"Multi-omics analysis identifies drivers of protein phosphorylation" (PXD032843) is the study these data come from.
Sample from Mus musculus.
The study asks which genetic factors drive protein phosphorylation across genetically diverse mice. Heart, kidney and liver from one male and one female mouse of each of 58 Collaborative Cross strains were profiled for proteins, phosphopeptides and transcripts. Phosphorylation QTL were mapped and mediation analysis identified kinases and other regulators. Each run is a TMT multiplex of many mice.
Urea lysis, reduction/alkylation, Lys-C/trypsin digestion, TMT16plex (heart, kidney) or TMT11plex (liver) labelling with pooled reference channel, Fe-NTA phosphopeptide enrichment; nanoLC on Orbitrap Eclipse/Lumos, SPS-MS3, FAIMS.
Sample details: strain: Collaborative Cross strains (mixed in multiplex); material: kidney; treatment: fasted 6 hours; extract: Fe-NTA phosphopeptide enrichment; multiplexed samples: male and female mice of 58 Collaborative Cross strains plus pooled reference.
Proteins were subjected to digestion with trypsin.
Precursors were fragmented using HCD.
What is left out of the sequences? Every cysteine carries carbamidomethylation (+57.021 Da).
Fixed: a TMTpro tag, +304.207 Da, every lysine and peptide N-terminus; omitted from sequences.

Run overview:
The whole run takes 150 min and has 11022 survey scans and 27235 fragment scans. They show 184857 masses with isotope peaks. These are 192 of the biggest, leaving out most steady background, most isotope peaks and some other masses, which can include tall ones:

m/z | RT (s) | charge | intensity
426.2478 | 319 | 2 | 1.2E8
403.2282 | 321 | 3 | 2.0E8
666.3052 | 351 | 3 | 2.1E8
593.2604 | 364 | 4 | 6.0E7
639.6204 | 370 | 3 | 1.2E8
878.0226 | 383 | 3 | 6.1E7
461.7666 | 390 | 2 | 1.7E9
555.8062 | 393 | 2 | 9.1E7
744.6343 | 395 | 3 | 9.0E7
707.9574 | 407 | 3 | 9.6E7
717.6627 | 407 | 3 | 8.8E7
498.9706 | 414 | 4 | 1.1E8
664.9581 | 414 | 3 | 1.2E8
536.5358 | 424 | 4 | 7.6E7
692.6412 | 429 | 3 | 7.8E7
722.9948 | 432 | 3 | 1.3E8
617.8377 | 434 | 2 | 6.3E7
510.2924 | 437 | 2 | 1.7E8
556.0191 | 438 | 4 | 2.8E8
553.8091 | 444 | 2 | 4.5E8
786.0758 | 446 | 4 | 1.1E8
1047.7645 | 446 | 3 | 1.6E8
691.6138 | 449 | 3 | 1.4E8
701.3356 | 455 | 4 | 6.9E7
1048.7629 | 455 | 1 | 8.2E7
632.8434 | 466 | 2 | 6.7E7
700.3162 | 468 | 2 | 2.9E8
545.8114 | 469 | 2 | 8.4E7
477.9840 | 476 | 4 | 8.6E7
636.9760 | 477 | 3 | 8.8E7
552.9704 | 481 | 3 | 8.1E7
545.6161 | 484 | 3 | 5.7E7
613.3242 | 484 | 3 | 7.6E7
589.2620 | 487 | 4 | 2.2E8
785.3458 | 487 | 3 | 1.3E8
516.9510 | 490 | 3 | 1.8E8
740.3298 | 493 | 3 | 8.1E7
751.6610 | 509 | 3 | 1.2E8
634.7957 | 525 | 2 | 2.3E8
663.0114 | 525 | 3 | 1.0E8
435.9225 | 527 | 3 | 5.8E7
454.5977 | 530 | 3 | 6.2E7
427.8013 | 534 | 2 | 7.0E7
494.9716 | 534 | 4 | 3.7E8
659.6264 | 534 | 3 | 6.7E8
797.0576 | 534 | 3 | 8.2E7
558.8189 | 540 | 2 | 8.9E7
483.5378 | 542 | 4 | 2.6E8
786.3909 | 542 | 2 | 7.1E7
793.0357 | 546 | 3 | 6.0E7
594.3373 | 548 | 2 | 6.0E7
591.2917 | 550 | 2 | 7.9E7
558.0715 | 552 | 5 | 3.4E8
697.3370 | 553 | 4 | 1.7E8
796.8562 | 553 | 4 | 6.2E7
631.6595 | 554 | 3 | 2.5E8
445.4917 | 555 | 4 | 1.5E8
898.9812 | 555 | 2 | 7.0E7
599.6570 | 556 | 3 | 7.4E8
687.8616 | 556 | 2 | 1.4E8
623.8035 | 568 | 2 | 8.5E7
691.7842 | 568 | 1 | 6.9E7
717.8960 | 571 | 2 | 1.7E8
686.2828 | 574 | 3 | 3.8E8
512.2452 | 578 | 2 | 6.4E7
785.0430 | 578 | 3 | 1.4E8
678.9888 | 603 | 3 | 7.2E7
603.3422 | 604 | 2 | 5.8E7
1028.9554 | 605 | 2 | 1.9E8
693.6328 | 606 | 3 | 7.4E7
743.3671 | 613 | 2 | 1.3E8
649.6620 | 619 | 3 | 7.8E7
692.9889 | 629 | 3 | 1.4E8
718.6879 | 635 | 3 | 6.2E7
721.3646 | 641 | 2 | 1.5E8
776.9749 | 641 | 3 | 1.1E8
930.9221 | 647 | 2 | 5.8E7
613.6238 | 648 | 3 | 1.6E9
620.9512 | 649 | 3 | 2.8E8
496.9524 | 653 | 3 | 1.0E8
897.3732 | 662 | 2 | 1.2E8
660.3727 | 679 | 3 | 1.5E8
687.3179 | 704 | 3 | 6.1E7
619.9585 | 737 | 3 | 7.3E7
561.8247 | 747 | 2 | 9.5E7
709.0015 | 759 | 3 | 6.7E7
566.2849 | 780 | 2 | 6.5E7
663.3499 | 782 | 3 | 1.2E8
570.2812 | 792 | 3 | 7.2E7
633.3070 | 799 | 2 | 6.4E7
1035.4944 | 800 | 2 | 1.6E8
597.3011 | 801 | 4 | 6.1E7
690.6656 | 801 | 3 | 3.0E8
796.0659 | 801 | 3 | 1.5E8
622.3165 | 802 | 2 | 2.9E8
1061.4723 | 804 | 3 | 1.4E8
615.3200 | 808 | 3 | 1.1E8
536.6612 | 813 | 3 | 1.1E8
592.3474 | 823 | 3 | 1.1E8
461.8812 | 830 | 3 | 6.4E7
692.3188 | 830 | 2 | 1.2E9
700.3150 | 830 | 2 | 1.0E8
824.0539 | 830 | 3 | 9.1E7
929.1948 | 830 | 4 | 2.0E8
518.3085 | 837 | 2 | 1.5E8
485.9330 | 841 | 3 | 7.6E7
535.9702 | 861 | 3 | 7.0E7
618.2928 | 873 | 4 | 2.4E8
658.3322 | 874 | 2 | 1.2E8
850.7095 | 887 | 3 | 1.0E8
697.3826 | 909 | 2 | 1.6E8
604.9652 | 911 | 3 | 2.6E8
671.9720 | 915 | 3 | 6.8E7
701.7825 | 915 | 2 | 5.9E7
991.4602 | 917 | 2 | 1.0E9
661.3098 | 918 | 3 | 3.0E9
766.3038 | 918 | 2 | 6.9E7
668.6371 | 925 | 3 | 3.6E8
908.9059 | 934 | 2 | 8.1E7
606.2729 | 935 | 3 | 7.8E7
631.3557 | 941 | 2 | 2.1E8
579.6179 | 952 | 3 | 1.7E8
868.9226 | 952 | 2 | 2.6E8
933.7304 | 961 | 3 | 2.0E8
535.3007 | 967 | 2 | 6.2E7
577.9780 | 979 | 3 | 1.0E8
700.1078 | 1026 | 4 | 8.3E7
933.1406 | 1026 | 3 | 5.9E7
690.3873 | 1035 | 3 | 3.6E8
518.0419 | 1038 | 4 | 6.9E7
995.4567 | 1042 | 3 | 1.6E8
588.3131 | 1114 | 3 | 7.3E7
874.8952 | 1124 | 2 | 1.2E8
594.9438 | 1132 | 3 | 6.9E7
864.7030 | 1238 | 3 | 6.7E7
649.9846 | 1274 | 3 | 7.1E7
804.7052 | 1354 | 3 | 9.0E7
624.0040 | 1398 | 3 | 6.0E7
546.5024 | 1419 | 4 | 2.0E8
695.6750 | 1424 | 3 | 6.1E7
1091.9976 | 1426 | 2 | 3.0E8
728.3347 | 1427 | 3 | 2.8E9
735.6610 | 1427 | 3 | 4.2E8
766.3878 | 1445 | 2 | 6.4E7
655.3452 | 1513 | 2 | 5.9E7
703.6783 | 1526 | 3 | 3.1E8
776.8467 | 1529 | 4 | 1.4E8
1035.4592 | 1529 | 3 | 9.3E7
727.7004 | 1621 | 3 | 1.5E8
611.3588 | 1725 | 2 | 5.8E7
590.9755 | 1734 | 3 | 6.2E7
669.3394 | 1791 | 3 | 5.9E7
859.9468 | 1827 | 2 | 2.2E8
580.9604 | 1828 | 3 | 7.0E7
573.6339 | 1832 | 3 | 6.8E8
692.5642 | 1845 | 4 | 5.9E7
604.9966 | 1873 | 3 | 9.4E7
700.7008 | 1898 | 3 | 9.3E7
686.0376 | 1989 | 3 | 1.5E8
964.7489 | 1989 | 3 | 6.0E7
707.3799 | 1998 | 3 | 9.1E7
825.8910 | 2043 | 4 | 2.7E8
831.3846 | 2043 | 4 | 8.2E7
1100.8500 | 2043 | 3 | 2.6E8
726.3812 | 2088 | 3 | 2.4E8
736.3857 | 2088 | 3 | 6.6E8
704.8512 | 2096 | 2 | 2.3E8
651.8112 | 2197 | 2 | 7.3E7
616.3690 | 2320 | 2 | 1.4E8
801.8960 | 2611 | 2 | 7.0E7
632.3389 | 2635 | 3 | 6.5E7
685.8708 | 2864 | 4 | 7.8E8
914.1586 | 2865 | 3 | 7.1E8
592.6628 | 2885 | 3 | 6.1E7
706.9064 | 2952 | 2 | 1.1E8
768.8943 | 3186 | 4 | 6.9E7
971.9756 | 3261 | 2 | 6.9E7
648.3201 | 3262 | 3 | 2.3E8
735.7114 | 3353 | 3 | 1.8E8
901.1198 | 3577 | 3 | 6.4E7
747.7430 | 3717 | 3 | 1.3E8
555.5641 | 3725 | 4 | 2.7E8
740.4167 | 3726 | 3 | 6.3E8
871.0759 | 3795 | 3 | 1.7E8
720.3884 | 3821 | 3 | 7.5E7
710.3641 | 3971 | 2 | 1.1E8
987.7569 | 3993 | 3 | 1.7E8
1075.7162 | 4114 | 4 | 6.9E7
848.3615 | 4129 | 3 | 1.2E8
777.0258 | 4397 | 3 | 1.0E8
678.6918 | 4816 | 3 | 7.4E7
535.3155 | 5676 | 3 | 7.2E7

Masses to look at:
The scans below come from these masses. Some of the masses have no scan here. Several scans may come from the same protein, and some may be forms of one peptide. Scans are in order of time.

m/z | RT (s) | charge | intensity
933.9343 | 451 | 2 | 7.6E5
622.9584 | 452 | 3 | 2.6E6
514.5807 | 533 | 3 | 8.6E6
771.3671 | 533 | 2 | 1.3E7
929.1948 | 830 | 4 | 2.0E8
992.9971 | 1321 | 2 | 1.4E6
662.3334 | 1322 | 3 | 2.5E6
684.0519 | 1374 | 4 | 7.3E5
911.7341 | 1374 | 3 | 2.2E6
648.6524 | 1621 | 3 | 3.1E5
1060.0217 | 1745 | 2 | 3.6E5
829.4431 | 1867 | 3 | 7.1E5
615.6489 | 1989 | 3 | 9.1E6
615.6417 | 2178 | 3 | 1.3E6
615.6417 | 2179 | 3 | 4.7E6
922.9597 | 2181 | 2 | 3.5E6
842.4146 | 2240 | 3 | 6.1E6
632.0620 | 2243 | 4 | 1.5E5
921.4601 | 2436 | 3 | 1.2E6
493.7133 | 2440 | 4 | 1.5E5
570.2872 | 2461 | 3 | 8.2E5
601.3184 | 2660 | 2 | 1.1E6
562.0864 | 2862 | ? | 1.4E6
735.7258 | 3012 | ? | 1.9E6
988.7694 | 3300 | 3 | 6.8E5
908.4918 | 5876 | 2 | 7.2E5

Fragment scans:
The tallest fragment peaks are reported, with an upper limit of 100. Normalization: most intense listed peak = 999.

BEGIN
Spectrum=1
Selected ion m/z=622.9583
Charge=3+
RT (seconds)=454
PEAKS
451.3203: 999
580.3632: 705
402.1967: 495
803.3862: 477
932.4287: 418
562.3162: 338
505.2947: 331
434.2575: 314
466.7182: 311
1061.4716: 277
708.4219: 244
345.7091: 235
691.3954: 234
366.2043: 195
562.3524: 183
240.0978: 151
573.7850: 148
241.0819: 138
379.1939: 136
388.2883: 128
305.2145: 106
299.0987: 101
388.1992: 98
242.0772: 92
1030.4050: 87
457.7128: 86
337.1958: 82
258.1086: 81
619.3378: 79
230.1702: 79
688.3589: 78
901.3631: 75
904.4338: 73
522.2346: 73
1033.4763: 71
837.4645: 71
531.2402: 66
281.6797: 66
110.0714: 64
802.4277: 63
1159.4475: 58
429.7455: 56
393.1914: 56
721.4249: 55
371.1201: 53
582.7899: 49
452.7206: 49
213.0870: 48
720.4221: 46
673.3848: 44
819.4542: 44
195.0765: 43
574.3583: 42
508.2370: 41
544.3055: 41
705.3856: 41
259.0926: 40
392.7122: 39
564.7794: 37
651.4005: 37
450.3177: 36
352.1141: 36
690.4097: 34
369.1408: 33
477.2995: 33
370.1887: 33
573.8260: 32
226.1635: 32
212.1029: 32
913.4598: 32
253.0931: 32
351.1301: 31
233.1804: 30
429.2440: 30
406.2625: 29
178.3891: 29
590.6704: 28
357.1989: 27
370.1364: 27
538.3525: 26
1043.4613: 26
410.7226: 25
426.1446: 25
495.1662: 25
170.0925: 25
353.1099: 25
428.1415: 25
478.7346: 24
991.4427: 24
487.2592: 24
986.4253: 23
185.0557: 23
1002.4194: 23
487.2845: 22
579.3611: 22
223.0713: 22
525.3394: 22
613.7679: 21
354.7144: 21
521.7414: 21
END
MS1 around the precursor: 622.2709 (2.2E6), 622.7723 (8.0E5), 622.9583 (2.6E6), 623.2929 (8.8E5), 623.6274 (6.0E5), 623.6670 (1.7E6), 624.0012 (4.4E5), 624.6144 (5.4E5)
Best match: EAGGS[Phospho]DEEQEK
Confidence in the match: 0.99
Other possibilities: none in contention
Peak labels: y1 at 451.32, y2 at 580.36, b6-H3PO4 at 803.39, b7-H3PO4 at 932.43, b3 at 562.32, b2 at 505.29, b1 at 434.26, b8-H3PO4 at 1061.47, y3 at 708.42, y3-H2O(2+) at 345.71, y3-NH3 at 691.40, y2-H2O at 562.35, int(EQ-H2O) at 240.10, int(EE-H2O) at 241.08, intact tag at 305.21, b7 at 1030.41, int(EQ) at 258.11, b4 at 619.34, b5-H3PO4 at 688.36, b6 at 901.36, y4 at 837.46, y2-H2O(2+) at 281.68, b8 at 1159.45, y4-H2O at 819.45, b3-H2O at 544.31, int(EE) at 259.09, y3-H2O at 690.41, a2 at 477.30, y1(2+) at 226.16, a1 at 406.26, y4-NH3(2+) at 410.72, a7 at 1002.42, b2-H2O at 487.28, y3(2+) at 354.71

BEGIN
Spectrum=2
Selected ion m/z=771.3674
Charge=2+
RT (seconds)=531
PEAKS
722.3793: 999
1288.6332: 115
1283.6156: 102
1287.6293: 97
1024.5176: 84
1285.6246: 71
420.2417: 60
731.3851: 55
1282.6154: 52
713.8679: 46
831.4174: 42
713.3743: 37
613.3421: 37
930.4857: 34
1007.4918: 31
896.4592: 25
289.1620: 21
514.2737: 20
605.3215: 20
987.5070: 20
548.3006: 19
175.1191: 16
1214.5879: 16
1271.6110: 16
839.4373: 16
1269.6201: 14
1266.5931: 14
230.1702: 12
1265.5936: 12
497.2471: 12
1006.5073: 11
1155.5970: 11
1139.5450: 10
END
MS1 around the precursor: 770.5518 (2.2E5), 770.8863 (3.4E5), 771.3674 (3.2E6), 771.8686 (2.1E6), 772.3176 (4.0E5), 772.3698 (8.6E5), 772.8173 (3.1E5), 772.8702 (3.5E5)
Best match: DQGPEVGVS[Phospho]NR
Confidence in the match: 0.99
Other possibilities: none in contention
Peak labels: precursor-H3PO4(2+) at 722.38, y10-H3PO4 at 1024.52, b1 at 420.24, b5 at 831.42, y6-H3PO4 at 613.34, b6 at 930.49, y9-H3PO4 at 896.46, y2 at 289.16, y5-H3PO4 at 514.27, b3 at 605.32, b7 at 987.51, b2 at 548.30, y1 at 175.12, y8-H3PO4 at 839.44, b9-H3PO4 at 1155.60

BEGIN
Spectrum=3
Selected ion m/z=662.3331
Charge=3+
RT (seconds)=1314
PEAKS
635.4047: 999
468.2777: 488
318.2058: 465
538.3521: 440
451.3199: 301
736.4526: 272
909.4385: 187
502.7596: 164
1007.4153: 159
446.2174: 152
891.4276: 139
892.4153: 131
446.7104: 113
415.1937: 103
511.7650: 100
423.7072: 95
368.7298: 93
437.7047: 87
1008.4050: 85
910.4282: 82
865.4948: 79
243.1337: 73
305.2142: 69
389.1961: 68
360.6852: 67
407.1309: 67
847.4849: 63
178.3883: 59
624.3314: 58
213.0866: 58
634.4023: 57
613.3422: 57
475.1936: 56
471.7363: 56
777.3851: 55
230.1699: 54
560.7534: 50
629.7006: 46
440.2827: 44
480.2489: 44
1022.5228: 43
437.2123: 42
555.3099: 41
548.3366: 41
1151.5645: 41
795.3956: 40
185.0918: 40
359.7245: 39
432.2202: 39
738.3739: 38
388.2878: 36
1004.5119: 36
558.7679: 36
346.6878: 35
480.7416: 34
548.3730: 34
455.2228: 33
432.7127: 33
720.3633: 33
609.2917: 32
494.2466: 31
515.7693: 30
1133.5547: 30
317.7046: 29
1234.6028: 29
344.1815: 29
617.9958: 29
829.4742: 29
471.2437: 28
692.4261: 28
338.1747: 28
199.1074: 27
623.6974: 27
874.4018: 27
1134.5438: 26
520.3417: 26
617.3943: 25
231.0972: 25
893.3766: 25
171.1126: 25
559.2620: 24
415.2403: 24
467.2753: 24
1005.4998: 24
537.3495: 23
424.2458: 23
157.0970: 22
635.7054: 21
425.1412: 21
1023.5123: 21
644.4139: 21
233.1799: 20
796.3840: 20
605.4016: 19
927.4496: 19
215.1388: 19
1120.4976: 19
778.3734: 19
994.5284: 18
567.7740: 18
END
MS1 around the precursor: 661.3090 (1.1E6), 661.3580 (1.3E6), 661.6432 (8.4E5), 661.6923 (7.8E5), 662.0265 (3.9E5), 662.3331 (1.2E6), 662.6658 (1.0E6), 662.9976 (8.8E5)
Best match: YSS[Phospho]NGNLETPSK
Confidence in the match: 0.98
Other possibilities: none in contention
Peak labels: y3 at 635.40, b1 at 468.28, y3(2+) at 318.21, y2 at 538.35, y1 at 451.32, y4 at 736.45, b6-H3PO4 at 909.44, b6 at 1007.42, y4(2+) at 368.73, b6 isotope at 1008.41, b6-H3PO4 isotope at 910.43, y5 at 865.49, int(LE) at 243.13, intact tag at 305.21, y5-H2O at 847.48, b3-H3PO4 at 624.33, int(ET-H2O) at 213.09, a1 at 440.28, b7-H3PO4 at 1022.52, b2 at 555.31, b8-H3PO4 at 1151.56, b5-H3PO4 at 795.40, int(PS) at 185.09, y4-H2O(2+) at 359.72, b4-H3PO4 at 738.37, int(LET) at 344.18, int(TP) at 199.11, y2-H2O at 520.34, y3-H2O at 617.39, int(ET) at 231.10, b5 at 893.38, int(TP-CO) at 171.11, y5-H2O(2+) at 424.25, int(PS-CO) at 157.10, b7-H3PO4 isotope at 1023.51, int(LE-CO) at 215.14, b7 at 1120.50

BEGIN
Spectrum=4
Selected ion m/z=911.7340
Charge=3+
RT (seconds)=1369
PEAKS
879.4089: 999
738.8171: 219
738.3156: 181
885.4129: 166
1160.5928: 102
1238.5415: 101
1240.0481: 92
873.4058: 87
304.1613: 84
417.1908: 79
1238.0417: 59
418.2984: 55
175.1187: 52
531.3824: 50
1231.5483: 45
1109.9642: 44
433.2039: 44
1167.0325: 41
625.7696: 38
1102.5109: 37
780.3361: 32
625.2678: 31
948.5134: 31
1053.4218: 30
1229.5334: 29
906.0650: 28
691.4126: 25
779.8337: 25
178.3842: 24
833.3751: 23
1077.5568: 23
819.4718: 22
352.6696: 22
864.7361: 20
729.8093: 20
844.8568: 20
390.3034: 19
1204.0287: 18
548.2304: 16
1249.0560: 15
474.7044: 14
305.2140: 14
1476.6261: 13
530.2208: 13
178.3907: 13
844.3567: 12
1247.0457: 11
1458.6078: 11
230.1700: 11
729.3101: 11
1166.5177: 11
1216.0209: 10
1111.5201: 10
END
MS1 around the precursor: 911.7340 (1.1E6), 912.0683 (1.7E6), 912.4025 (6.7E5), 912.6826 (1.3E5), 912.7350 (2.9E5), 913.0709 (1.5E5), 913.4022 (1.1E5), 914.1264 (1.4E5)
Best match: LLCQEET[Phospho]PEATEDERDEER
Confidence in the match: 0.99
Other possibilities: none in contention
Peak labels: y12(2+) isotope at 738.82, y12(2+) at 738.32, b7-H3PO4 at 1160.59, y2 at 304.16, y6(2+) at 417.19, b1 at 418.30, y1 at 175.12, b2 at 531.38, y3 at 433.20, y10(2+) isotope at 625.77, y13-H3PO4(2+) isotope at 780.34, y10(2+) at 625.27, b5 at 948.51, precursor-NH3(3+) at 906.07, b3 at 691.41, y13-H3PO4(2+) at 779.83, y6 at 833.38, b6 at 1077.56, b4 at 819.47, y5(2+) at 352.67, y12-NH3(2+) at 729.81, y14-H3PO4(2+) isotope at 844.86, a1 at 390.30, y4 at 548.23, y7(2+) at 474.70, intact tag at 305.21, y4-H2O at 530.22, y14-H3PO4(2+) at 844.36, y12-NH3 at 1458.61, y12-H2O(2+) at 729.31

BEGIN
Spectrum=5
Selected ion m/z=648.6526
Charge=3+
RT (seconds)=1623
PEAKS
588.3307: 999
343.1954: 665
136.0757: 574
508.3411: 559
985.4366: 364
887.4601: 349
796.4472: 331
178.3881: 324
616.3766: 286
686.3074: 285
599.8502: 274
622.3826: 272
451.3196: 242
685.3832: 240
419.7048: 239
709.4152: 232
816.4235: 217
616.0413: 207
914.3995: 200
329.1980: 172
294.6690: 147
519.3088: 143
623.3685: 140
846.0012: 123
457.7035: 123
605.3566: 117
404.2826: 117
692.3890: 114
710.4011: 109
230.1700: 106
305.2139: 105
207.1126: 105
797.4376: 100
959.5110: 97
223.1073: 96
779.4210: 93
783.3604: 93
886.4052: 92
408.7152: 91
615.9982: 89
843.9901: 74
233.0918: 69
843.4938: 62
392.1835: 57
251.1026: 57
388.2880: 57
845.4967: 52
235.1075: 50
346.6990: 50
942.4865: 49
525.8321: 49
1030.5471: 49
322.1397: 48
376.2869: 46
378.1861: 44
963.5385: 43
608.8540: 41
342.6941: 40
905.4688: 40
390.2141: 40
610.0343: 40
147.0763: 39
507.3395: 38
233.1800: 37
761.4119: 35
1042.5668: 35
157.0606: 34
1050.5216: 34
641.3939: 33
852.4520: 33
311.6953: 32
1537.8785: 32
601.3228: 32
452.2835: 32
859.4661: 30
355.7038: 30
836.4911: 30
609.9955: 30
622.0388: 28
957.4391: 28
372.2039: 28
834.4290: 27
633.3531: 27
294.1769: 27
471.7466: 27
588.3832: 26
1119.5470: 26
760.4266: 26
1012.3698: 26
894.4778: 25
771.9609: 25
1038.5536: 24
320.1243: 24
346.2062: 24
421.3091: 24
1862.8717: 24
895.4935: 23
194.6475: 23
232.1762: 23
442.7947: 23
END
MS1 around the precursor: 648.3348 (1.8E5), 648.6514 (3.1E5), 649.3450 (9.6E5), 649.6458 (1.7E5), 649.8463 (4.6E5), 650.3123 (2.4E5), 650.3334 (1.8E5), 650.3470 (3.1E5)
Best match: VDS[Phospho]PMAYSSNGK
Confidence in the match: 0.99
Other possibilities: none in contention
Peak labels: b3-H3PO4 at 588.33, Y immonium at 136.08, y2 at 508.34, b6 at 985.44, b6-H3PO4 at 887.46, y5 at 796.45, b3 at 686.31, y3 at 622.38, y1 at 451.32, b4-H3PO4 at 685.38, y4 at 709.42, b5-H3PO4 at 816.42, b5 at 914.40, b2 at 519.31, y3-NH3 at 605.36, b1 at 404.28, y4-NH3 at 692.39, intact tag at 305.21, int(AY-CO) at 207.11, y5 isotope at 797.44, y6 at 959.51, int(YS-CO) at 223.11, y5-NH3 at 779.42, b4 at 783.36, a5 at 886.41, precursor-H3PO4(3+) at 616.00, int(YS-H2O) at 233.09, int(YS) at 251.10, int(AY) at 235.11, y4-NH3(2+) at 346.70, y6-NH3 at 942.49, y7 at 1030.55, int(AYS) at 322.14, a1 at 376.29, y5-NH3(2+) at 390.21, b7-H3PO4 at 1050.52, y3(2+) at 311.70, a6 at 957.44, y6-NH3(2+) at 471.75, y4-H2O(2+) at 346.21

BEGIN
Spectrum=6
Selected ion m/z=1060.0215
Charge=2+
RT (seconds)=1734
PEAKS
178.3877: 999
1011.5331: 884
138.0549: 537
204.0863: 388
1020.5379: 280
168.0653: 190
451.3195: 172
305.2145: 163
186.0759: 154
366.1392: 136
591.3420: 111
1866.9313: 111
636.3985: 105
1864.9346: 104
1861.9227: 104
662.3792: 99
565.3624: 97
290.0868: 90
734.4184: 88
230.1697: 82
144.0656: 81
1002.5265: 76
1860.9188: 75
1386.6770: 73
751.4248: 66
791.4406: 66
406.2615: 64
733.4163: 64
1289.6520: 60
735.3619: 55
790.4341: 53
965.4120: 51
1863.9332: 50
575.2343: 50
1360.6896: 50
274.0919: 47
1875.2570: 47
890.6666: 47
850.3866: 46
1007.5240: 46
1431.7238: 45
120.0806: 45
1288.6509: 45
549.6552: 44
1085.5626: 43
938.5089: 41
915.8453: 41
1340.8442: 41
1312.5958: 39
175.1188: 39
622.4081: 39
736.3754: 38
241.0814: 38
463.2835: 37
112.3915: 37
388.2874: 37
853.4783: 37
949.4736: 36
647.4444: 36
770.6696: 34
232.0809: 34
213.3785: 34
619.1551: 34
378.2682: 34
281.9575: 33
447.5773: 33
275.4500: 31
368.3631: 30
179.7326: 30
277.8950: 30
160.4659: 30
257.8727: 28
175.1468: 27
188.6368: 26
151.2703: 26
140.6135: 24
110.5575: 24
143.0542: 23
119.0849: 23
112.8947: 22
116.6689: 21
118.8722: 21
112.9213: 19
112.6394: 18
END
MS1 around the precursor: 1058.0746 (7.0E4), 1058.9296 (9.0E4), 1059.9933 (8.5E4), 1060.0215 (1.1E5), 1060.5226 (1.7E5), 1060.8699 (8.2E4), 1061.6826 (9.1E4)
Best match: TGQAAGFS[Phospho]YTDANK
Confidence in the match: 0.70
Other possibilities: TGQAAGFSYT[Phospho]DANK [0.25]
Peak labels under the best match: y1 at 451.32, intact tag at 305.21, b3 at 591.34, y3 at 636.40, b4 at 662.38, y2 at 565.36, y4 at 751.42, b1 at 406.26, b5 at 733.42, y9-H3PO4 isotope at 1289.65, b6 at 790.43, F immonium at 120.08, y9-H3PO4 at 1288.65, b2 at 463.28, a1 at 378.27

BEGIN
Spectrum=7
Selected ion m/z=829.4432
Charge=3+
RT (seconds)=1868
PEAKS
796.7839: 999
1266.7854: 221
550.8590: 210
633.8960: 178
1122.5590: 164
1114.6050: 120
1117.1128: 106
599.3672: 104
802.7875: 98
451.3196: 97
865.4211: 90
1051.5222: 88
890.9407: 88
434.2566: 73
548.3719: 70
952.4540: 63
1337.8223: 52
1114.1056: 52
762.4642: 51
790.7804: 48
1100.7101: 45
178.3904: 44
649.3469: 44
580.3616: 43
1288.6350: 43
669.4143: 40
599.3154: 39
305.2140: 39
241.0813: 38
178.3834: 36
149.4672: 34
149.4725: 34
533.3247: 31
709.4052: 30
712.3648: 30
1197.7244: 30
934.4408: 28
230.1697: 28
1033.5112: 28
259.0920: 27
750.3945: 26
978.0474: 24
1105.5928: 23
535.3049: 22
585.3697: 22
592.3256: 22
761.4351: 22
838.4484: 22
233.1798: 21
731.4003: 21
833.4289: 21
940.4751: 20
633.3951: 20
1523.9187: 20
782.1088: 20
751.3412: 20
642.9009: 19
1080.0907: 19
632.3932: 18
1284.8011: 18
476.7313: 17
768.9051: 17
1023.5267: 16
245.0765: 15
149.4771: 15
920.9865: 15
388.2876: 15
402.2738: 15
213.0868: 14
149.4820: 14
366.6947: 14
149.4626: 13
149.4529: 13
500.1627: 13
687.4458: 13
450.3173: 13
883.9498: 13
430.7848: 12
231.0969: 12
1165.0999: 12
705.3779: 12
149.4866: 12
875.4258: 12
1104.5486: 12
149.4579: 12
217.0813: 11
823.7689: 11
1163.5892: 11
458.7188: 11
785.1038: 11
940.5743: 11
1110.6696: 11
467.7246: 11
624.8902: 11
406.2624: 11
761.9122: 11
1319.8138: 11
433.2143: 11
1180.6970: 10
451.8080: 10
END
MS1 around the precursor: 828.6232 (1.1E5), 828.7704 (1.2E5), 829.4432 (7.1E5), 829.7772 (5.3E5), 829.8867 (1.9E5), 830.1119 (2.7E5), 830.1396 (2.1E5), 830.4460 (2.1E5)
Best match: ETNTDSVAPS[Phospho]PTVVRPK
Confidence in the match: 0.99
Other possibilities: none in contention
Peak labels: precursor-H3PO4(3+) at 796.78, y9-H3PO4 at 1266.79, y7(2+) at 550.86, y9-H3PO4(2+) at 633.90, b8 at 1122.56, y1 at 451.32, b5 at 865.42, b7 at 1051.52, b1 at 434.26, y2 at 548.37, b6 at 952.45, y10-H3PO4 at 1337.82, y12-H3PO4(2+) at 762.46, y7 at 1100.71, b3 at 649.35, b10-H3PO4 at 1288.64, y10-H3PO4(2+) at 669.41, intact tag at 305.21, b6-H2O at 934.44, b7-H2O at 1033.51, b4 at 750.39, y16-H3PO4(2+) at 978.05, b2 at 535.30, y8-H3PO4(2+) at 585.37, y12-H3PO4 at 1523.92, a7 at 1023.53, b15-H3PO4(2+) at 920.99, y4(2+) at 402.27, y3-NH3 at 687.45, b8-H2O at 1104.55, int(TD) at 217.08, precursor-NH3(3+) at 823.77, a1 at 406.26, y5(2+) at 451.81

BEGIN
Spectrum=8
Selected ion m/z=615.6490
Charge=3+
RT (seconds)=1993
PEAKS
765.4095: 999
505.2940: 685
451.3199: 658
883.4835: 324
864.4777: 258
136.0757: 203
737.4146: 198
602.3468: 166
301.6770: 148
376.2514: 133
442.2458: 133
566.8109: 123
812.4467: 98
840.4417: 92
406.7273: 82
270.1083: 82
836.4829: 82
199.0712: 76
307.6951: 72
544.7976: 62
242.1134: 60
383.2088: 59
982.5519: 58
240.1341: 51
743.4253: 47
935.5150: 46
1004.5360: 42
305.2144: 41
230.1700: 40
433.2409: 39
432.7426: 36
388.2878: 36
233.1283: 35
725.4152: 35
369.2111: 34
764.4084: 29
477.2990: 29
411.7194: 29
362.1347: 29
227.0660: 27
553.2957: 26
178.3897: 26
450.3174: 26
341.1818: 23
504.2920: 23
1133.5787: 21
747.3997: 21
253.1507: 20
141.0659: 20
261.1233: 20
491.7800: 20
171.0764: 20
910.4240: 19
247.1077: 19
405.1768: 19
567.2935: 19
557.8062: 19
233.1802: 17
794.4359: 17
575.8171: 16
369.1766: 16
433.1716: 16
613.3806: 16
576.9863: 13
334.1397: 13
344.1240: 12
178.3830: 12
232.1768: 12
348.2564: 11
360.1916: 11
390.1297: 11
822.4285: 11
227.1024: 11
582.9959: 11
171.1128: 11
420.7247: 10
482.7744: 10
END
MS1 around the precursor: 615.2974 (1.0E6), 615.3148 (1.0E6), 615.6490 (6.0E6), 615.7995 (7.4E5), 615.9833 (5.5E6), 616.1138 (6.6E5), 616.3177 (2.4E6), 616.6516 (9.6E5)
Best match: AEPYVAS[Phospho]EYK
Confidence in the match: 0.99
Other possibilities: none in contention
Peak labels: b4 at 765.41, b2 at 505.29, y1 at 451.32, y5-H3PO4 at 883.48, b5 at 864.48, Y immonium at 136.08, a4 at 737.41, b3 at 602.35, b1 at 376.25, y5-H3PO4(2+) at 442.25, y4-H3PO4 at 812.45, y4-H3PO4(2+) at 406.73, a5 at 836.48, y2(2+) at 307.70, y6-H3PO4 at 982.55, y3 at 743.43, b6 at 935.52, b7-H3PO4 at 1004.54, intact tag at 305.21, int(PY-CO) at 233.13, y3-H2O at 725.42, a2 at 477.30, b8-H3PO4 at 1133.58, b4-H2O at 747.40, int(PY) at 261.12, y6-H3PO4(2+) at 491.78, y4 at 910.42, a1 at 348.26, int(PYV) at 360.19, int(EP) at 227.10, precursor-H3PO4(3+) at 583.00, int(VA) at 171.11

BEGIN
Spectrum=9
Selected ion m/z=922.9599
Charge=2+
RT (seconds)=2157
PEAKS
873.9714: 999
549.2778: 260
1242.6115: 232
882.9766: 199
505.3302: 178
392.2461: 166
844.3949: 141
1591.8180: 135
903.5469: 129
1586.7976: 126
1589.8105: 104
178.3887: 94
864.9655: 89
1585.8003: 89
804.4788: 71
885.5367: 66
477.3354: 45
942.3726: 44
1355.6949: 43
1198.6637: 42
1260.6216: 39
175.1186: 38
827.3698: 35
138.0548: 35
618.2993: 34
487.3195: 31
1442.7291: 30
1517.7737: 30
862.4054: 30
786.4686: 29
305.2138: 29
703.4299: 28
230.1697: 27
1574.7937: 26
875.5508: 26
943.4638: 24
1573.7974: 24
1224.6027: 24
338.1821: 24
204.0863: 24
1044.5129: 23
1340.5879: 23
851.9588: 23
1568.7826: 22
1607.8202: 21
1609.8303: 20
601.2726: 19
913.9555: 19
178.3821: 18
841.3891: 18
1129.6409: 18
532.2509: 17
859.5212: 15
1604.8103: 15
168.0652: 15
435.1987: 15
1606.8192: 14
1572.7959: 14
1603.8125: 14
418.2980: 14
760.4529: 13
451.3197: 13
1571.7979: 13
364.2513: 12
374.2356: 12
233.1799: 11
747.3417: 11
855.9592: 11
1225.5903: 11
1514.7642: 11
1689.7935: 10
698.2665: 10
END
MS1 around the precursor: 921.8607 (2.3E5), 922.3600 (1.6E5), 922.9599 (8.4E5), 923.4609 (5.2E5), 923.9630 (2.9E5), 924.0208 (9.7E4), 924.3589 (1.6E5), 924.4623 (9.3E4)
Best match: SLPTTVPES[Phospho]PNYR
Confidence in the match: 0.99
Other possibilities: none in contention
Peak labels: precursor-H3PO4(2+) at 873.97, y4 at 549.28, y11-H3PO4 at 1242.61, b2 at 505.33, b1 at 392.25, y7-H3PO4 at 844.39, b6 at 903.55, b5 at 804.48, b6-H2O at 885.54, a2 at 477.34, y7 at 942.37, y12-H3PO4 at 1355.69, b9-H3PO4 at 1198.66, y1 at 175.12, y5-H3PO4 at 618.30, b2-H2O at 487.32, b5-H2O at 786.47, intact tag at 305.21, b4 at 703.43, a6 at 875.55, y8-H3PO4 at 943.46, y2 at 338.18, y9-H3PO4 at 1044.51, y11 at 1340.59, precursor-H2O(2+) at 913.96, b8 at 1129.64, y4-NH3 at 532.25, y3-NH3 at 435.20, a1 at 364.25, y6-H3PO4 at 747.34, y5-H2O at 698.27

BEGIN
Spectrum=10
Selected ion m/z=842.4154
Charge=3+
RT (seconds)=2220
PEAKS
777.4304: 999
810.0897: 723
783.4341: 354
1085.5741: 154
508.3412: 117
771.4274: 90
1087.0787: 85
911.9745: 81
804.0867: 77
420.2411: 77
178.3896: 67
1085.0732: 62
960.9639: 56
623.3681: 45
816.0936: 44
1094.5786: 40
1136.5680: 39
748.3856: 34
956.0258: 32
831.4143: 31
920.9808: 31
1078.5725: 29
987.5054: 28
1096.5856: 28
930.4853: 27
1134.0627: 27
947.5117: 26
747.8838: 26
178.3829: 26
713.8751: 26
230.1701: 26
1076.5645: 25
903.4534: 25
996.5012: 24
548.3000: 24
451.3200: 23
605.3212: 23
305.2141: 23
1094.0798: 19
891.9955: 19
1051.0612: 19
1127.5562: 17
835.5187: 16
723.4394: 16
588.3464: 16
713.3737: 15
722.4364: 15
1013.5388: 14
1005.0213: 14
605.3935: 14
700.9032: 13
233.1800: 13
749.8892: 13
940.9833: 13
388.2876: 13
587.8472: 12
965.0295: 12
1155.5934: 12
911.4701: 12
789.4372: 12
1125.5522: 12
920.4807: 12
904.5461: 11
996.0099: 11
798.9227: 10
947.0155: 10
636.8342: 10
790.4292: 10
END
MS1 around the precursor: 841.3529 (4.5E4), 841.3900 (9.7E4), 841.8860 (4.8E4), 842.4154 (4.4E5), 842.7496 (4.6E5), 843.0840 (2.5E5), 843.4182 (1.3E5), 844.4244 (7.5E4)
Compared with scan 2, this peptide measures about 983.50 Da heavier. Shared peaks include scan 2's b1, b2, b3, b5, b6 and b7.
Best match: DQGPEVGVS[Phospho]NRS[Phospho]LVDGK
Confidence in the match: 0.99
Other possibilities: none in contention
Peak labels: y2 at 508.34, y14-H3PO4(2+) at 911.97, b1 at 420.24, y14(2+) at 960.96, y3 at 623.37, b5 at 831.41, b7 at 987.51, b6 at 930.49, b11-H3PO4(2+) isotope at 713.88, b2 at 548.30, y1 at 451.32, b3 at 605.32, intact tag at 305.21, y5 at 835.52, y8-H3PO4(2+) isotope at 588.35, b11-H3PO4(2+) at 713.37, y4 at 722.44, y8-H3PO4(2+) at 587.85, b9-H3PO4 at 1155.59, y6-H3PO4 at 904.55, y12-H3PO4(2+) at 798.92, y8(2+) at 636.83

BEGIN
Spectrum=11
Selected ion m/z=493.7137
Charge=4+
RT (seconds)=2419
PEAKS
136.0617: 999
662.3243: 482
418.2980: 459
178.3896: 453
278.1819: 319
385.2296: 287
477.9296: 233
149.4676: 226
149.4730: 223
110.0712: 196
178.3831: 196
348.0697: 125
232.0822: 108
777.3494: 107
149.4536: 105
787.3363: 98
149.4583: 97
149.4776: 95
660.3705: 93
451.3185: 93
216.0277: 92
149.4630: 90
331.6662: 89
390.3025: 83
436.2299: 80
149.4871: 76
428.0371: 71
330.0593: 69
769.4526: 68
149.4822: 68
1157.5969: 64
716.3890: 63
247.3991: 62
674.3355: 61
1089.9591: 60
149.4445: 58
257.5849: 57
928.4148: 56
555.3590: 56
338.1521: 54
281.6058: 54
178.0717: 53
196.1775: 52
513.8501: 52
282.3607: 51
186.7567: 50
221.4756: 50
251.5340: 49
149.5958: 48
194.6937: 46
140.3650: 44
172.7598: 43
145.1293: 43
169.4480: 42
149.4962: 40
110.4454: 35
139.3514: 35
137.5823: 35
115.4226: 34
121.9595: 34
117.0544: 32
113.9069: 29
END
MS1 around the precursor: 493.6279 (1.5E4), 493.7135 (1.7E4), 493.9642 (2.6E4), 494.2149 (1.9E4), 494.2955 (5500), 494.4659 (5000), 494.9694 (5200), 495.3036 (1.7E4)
Best match: unknown

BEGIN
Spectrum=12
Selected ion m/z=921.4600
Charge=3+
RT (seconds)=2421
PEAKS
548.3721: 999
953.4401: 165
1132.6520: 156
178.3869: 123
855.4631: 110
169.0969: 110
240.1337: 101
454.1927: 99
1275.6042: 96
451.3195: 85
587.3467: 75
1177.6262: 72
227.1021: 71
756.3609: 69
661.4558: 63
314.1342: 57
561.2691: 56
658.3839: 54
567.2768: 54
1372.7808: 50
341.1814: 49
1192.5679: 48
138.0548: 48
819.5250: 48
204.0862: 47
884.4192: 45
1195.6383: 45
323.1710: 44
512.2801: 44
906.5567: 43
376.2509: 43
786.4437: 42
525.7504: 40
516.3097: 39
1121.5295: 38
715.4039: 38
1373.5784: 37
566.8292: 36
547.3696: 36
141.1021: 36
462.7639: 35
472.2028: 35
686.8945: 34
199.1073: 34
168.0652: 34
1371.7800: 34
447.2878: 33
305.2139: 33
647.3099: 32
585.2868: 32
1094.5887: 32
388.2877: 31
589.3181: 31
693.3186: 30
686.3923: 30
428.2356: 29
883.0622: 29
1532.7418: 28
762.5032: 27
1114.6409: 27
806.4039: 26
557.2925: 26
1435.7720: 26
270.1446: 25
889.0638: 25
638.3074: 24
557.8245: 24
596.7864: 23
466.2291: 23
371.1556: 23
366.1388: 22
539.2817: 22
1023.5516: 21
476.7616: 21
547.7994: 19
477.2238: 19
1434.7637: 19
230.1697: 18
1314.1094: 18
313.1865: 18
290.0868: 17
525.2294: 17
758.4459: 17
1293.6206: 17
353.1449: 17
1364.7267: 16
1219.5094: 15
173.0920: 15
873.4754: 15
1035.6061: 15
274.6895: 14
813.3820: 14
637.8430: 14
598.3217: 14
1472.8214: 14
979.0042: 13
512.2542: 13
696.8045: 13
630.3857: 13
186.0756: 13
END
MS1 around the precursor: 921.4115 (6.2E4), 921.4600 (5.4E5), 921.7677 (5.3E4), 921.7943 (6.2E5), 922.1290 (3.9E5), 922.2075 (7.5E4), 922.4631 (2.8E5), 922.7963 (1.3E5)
Best match: AAS[Phospho]AAGAS[Phospho]PAATPAAPESGTIPK
Confidence in the match: 0.99
Other possibilities: none in contention
Peak labels: y2 at 548.37, b8-H3PO4 at 953.44, y8 at 1132.65, int(PA) at 169.10, int(PAA) at 240.13, y1 at 451.32, b4-H3PO4 at 587.35, int(PE) at 227.10, b5 at 756.36, y3 at 661.46, int(PES) at 314.13, b5-H3PO4 at 658.38, y11 isotope at 1372.78, int(PAAT) at 341.18, b11-H3PO4 at 1192.57, y5 at 819.53, b7 at 884.42, y6 at 906.56, b1 at 376.25, b7-H3PO4 at 786.44, b3-H3PO4 at 516.31, b10-H3PO4 at 1121.53, b6-H3PO4 at 715.40, b12-H2O at 1373.58, y8(2+) at 566.83, int(PA-CO) at 141.10, int(PESGT) at 472.20, y11(2+) isotope at 686.89, int(TP) at 199.11, y11 at 1371.78, b2 at 447.29, intact tag at 305.21, int(PESGTI) at 585.29, y11(2+) at 686.39, b15-H3PO4 at 1532.74, y4 at 762.50, y8-H2O at 1114.64, int(ATP) at 270.14, y8-H2O(2+) at 557.82, int(PAAPE) at 466.23, int(PESG) at 371.16, b12-H3PO4 at 1293.62, b10 at 1219.51, int(AT) at 173.09, y7 at 1035.61, y2(2+) at 274.69, b6 at 813.38, y12 at 1472.82

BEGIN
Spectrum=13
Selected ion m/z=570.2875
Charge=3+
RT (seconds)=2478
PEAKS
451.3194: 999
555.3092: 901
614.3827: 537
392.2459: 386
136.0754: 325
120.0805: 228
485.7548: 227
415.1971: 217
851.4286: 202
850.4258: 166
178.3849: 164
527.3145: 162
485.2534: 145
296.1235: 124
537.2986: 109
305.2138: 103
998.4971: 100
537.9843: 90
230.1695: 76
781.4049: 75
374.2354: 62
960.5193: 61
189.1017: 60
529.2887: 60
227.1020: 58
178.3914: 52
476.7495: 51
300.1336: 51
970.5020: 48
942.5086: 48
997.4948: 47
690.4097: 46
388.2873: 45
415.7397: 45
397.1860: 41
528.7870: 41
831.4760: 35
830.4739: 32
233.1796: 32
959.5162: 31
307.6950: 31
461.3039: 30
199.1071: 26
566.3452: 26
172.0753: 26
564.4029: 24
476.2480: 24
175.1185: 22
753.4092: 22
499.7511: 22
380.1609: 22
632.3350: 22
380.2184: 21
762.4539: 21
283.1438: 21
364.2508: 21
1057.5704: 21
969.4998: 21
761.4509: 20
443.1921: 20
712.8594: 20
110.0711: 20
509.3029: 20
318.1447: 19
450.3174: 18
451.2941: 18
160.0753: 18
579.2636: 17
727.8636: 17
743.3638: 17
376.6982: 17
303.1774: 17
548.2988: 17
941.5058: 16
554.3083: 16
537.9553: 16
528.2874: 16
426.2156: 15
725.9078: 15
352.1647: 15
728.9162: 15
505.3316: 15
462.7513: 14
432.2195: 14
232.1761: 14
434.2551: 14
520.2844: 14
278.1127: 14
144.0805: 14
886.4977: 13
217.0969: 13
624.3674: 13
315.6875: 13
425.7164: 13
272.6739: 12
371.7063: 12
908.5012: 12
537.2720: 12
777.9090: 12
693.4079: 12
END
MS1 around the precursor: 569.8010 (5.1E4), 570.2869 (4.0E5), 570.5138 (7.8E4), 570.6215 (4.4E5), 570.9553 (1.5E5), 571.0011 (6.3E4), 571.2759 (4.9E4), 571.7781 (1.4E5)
Best match: SYPES[Phospho]FYK
Confidence in the match: 0.99
Other possibilities: none in contention
Peak labels: y1 at 451.32, b2 at 555.31, y2 at 614.38, b1 at 392.25, Y immonium at 136.08, F immonium at 120.08, b5-H3PO4 at 850.43, a2 at 527.31, b2-H2O at 537.30, intact tag at 305.21, b4 at 781.40, int(PE) at 227.10, b6-H3PO4 at 997.49, y4-H3PO4(2+) at 415.74, y6-H3PO4(2+) at 528.79, y4-H3PO4 at 830.47, y5-H3PO4 at 959.52, y2(2+) at 307.70, int(PE-CO) at 199.11, a4 at 753.41, a1 at 364.25, y3 at 761.45, a3 at 624.37

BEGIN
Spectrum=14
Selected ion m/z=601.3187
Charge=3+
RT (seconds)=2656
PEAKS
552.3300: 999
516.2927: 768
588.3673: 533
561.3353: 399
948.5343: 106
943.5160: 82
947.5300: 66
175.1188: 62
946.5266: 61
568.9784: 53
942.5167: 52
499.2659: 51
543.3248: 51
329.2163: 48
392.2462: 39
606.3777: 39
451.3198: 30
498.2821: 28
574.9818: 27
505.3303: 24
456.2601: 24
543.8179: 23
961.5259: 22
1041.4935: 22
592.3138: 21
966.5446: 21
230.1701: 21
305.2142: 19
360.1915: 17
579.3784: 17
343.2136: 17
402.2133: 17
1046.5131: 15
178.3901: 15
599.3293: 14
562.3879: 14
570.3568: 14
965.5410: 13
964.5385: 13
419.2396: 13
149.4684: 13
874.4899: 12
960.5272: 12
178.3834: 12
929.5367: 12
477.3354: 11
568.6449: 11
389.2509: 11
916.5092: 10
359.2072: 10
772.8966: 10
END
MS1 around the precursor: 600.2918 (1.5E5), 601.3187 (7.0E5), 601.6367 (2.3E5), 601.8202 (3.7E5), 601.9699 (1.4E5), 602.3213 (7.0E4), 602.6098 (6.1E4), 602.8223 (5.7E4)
Best match: no reliable match

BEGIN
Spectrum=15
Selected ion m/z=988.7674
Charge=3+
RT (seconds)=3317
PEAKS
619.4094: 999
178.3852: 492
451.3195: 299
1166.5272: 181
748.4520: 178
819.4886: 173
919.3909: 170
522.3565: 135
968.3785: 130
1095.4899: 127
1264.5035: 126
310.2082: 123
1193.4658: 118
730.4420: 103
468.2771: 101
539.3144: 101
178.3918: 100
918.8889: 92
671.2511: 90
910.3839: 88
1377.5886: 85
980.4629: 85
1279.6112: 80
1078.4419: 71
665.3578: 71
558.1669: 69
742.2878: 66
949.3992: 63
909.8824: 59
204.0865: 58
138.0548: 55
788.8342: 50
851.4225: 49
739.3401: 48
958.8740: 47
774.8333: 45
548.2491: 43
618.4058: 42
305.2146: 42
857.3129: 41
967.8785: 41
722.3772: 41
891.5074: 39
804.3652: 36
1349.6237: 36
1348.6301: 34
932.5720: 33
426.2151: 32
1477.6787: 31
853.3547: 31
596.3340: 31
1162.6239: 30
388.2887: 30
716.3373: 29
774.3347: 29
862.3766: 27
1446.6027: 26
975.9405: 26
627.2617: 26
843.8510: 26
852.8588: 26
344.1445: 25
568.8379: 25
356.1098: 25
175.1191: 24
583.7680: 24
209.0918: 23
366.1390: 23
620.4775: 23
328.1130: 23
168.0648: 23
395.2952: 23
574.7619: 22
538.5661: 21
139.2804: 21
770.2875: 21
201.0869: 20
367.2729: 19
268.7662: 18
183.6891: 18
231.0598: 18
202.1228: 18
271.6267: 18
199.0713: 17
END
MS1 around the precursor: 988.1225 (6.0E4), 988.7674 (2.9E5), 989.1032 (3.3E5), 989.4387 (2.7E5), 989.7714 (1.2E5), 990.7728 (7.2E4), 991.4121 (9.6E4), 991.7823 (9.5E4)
Best match: YAGS[Phospho]GEEDALS[Phospho]EEDDLAEPAK
Confidence in the match: 0.99
Other possibilities: none in contention
Peak labels: y3 at 619.41, y1 at 451.32, b9-H3PO4 at 1166.53, y4 at 748.45, y5 at 819.49, y2 at 522.36, b8-H3PO4 at 1095.49, b9 at 1264.50, y3(2+) at 310.21, b8 at 1193.47, y4-H2O at 730.44, b1 at 468.28, b2 at 539.31, b10 at 1377.59, b7-H3PO4 at 980.46, b10-H3PO4 at 1279.61, b7 at 1078.44, b4-H3PO4 at 665.36, b6 at 949.40, b6-H3PO4 at 851.42, intact tag at 305.21, b5-H3PO4 at 722.38, y6 at 932.57, b3 at 596.33, y8 at 1162.62, b11-H3PO4 at 1446.60, int(DDL) at 344.14, int(AE) at 201.09, int(DD) at 231.06

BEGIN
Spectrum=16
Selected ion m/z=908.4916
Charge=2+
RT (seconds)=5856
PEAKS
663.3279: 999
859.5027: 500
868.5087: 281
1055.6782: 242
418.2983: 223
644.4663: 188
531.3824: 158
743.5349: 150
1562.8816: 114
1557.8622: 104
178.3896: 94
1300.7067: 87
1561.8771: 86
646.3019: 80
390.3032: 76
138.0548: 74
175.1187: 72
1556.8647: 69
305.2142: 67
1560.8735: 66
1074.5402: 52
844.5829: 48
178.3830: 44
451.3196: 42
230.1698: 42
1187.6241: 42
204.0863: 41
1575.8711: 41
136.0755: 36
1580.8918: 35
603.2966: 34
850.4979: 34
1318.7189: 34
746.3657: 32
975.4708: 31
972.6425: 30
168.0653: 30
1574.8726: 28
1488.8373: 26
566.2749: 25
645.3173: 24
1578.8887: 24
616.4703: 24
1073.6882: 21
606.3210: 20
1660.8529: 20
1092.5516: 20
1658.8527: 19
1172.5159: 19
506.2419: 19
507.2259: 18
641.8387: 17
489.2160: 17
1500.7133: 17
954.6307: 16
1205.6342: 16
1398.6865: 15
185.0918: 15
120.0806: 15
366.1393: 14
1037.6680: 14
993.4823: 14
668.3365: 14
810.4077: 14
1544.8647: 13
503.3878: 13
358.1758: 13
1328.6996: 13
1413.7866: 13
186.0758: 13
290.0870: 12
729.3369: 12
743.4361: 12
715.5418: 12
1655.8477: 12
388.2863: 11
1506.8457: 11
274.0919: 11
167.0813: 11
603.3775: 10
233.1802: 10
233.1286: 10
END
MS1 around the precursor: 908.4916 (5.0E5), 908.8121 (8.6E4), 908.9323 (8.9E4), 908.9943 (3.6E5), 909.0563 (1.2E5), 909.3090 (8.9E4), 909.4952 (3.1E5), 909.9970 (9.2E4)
Best match: ILIVTQT[Phospho]PPYMR
Confidence in the match: 0.99
Other possibilities: none in contention
Peak labels: y5 at 663.33, precursor-H3PO4(2+) at 859.50, b7-H3PO4 at 1055.68, b1 at 418.30, b3 at 644.47, b2 at 531.38, b4 at 743.53, y11-H3PO4 at 1300.71, y5-NH3 at 646.30, a1 at 390.30, y1 at 175.12, intact tag at 305.21, y9-H3PO4 at 1074.54, b5 at 844.58, y10-H3PO4 at 1187.62, Y immonium at 136.08, y6-H3PO4 at 746.37, y8-H3PO4 at 975.47, b6 at 972.64, y4 at 566.27, a3 at 616.47, y9 at 1172.52, int(PPYM) at 489.22, b6-H2O at 954.63, y11 at 1398.69, a2 at 503.39, int(PPY) at 358.18, a4 at 715.54

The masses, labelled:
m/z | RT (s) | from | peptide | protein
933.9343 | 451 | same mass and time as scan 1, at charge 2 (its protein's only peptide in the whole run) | EAGGS[Phospho]DEEQEK | Paf1 (rests on one peptide)
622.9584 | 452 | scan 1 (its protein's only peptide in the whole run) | EAGGS[Phospho]DEEQEK | Paf1 (rests on one peptide)
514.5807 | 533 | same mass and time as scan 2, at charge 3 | DQGPEVGVS[Phospho]NR | Slc26a1
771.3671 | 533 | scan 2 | DQGPEVGVS[Phospho]NR | Slc26a1
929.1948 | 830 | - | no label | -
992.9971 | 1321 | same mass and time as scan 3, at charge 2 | YSS[Phospho]NGNLETPSK | Ocln
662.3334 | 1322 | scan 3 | YSS[Phospho]NGNLETPSK | Ocln
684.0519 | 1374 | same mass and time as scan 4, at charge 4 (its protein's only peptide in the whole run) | LLCQEET[Phospho]PEATEDERDEER | Mettl16 (rests on one peptide)
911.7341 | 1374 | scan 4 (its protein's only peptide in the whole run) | LLCQEET[Phospho]PEATEDERDEER | Mettl16 (rests on one peptide)
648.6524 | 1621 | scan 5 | VDS[Phospho]PMAYSSNGK | Ocln
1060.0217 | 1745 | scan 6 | TGQAAGFS[Phospho]YTDANK (site uncertain) | Cycs
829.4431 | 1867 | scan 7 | ETNTDSVAPS[Phospho]PTVVRPK | Wwc1
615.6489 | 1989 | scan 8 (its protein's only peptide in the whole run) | AEPYVAS[Phospho]EYK | Dock9 (rests on one peptide)
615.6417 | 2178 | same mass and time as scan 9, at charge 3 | SLPTTVPES[Phospho]PNYR | Larp1
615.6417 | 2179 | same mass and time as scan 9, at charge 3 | SLPTTVPES[Phospho]PNYR | Larp1
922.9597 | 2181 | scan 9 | SLPTTVPES[Phospho]PNYR | Larp1
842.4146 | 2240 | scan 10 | DQGPEVGVS[Phospho]NRS[Phospho]LVDGK | Slc26a1
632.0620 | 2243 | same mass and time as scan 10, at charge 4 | DQGPEVGVS[Phospho]NRS[Phospho]LVDGK | Slc26a1
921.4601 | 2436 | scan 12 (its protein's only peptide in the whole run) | AAS[Phospho]AAGAS[Phospho]PAATPAAPESGTIPK | Agps (rests on one peptide)
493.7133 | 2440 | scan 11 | no label | -
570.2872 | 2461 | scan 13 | SYPES[Phospho]FYK | Ocln
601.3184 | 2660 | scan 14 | no label | -
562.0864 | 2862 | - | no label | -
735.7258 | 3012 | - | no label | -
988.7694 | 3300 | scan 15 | YAGS[Phospho]GEEDALS[Phospho]EEDDLAEPAK | Tut7
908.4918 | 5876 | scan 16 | ILIVTQT[Phospho]PPYMR | Larp1

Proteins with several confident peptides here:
- Scans 2 and 10: 2 peptides of Sulfate anion transporter 1 (Slc26a1, P58735). These scans cover residues 579-595 of its 704 residues.
- Scans 3, 5 and 13: 3 peptides of Occludin (Ocln, Q61146). These scans cover residues 317-328, 334-341 and 367-378 of its 521 residues.
- Scans 9 and 16: 2 peptides of La-related protein 1 (Larp1, Q6ZQ58). These scans cover residues 620-631 and 743-755 of its 1072 residues.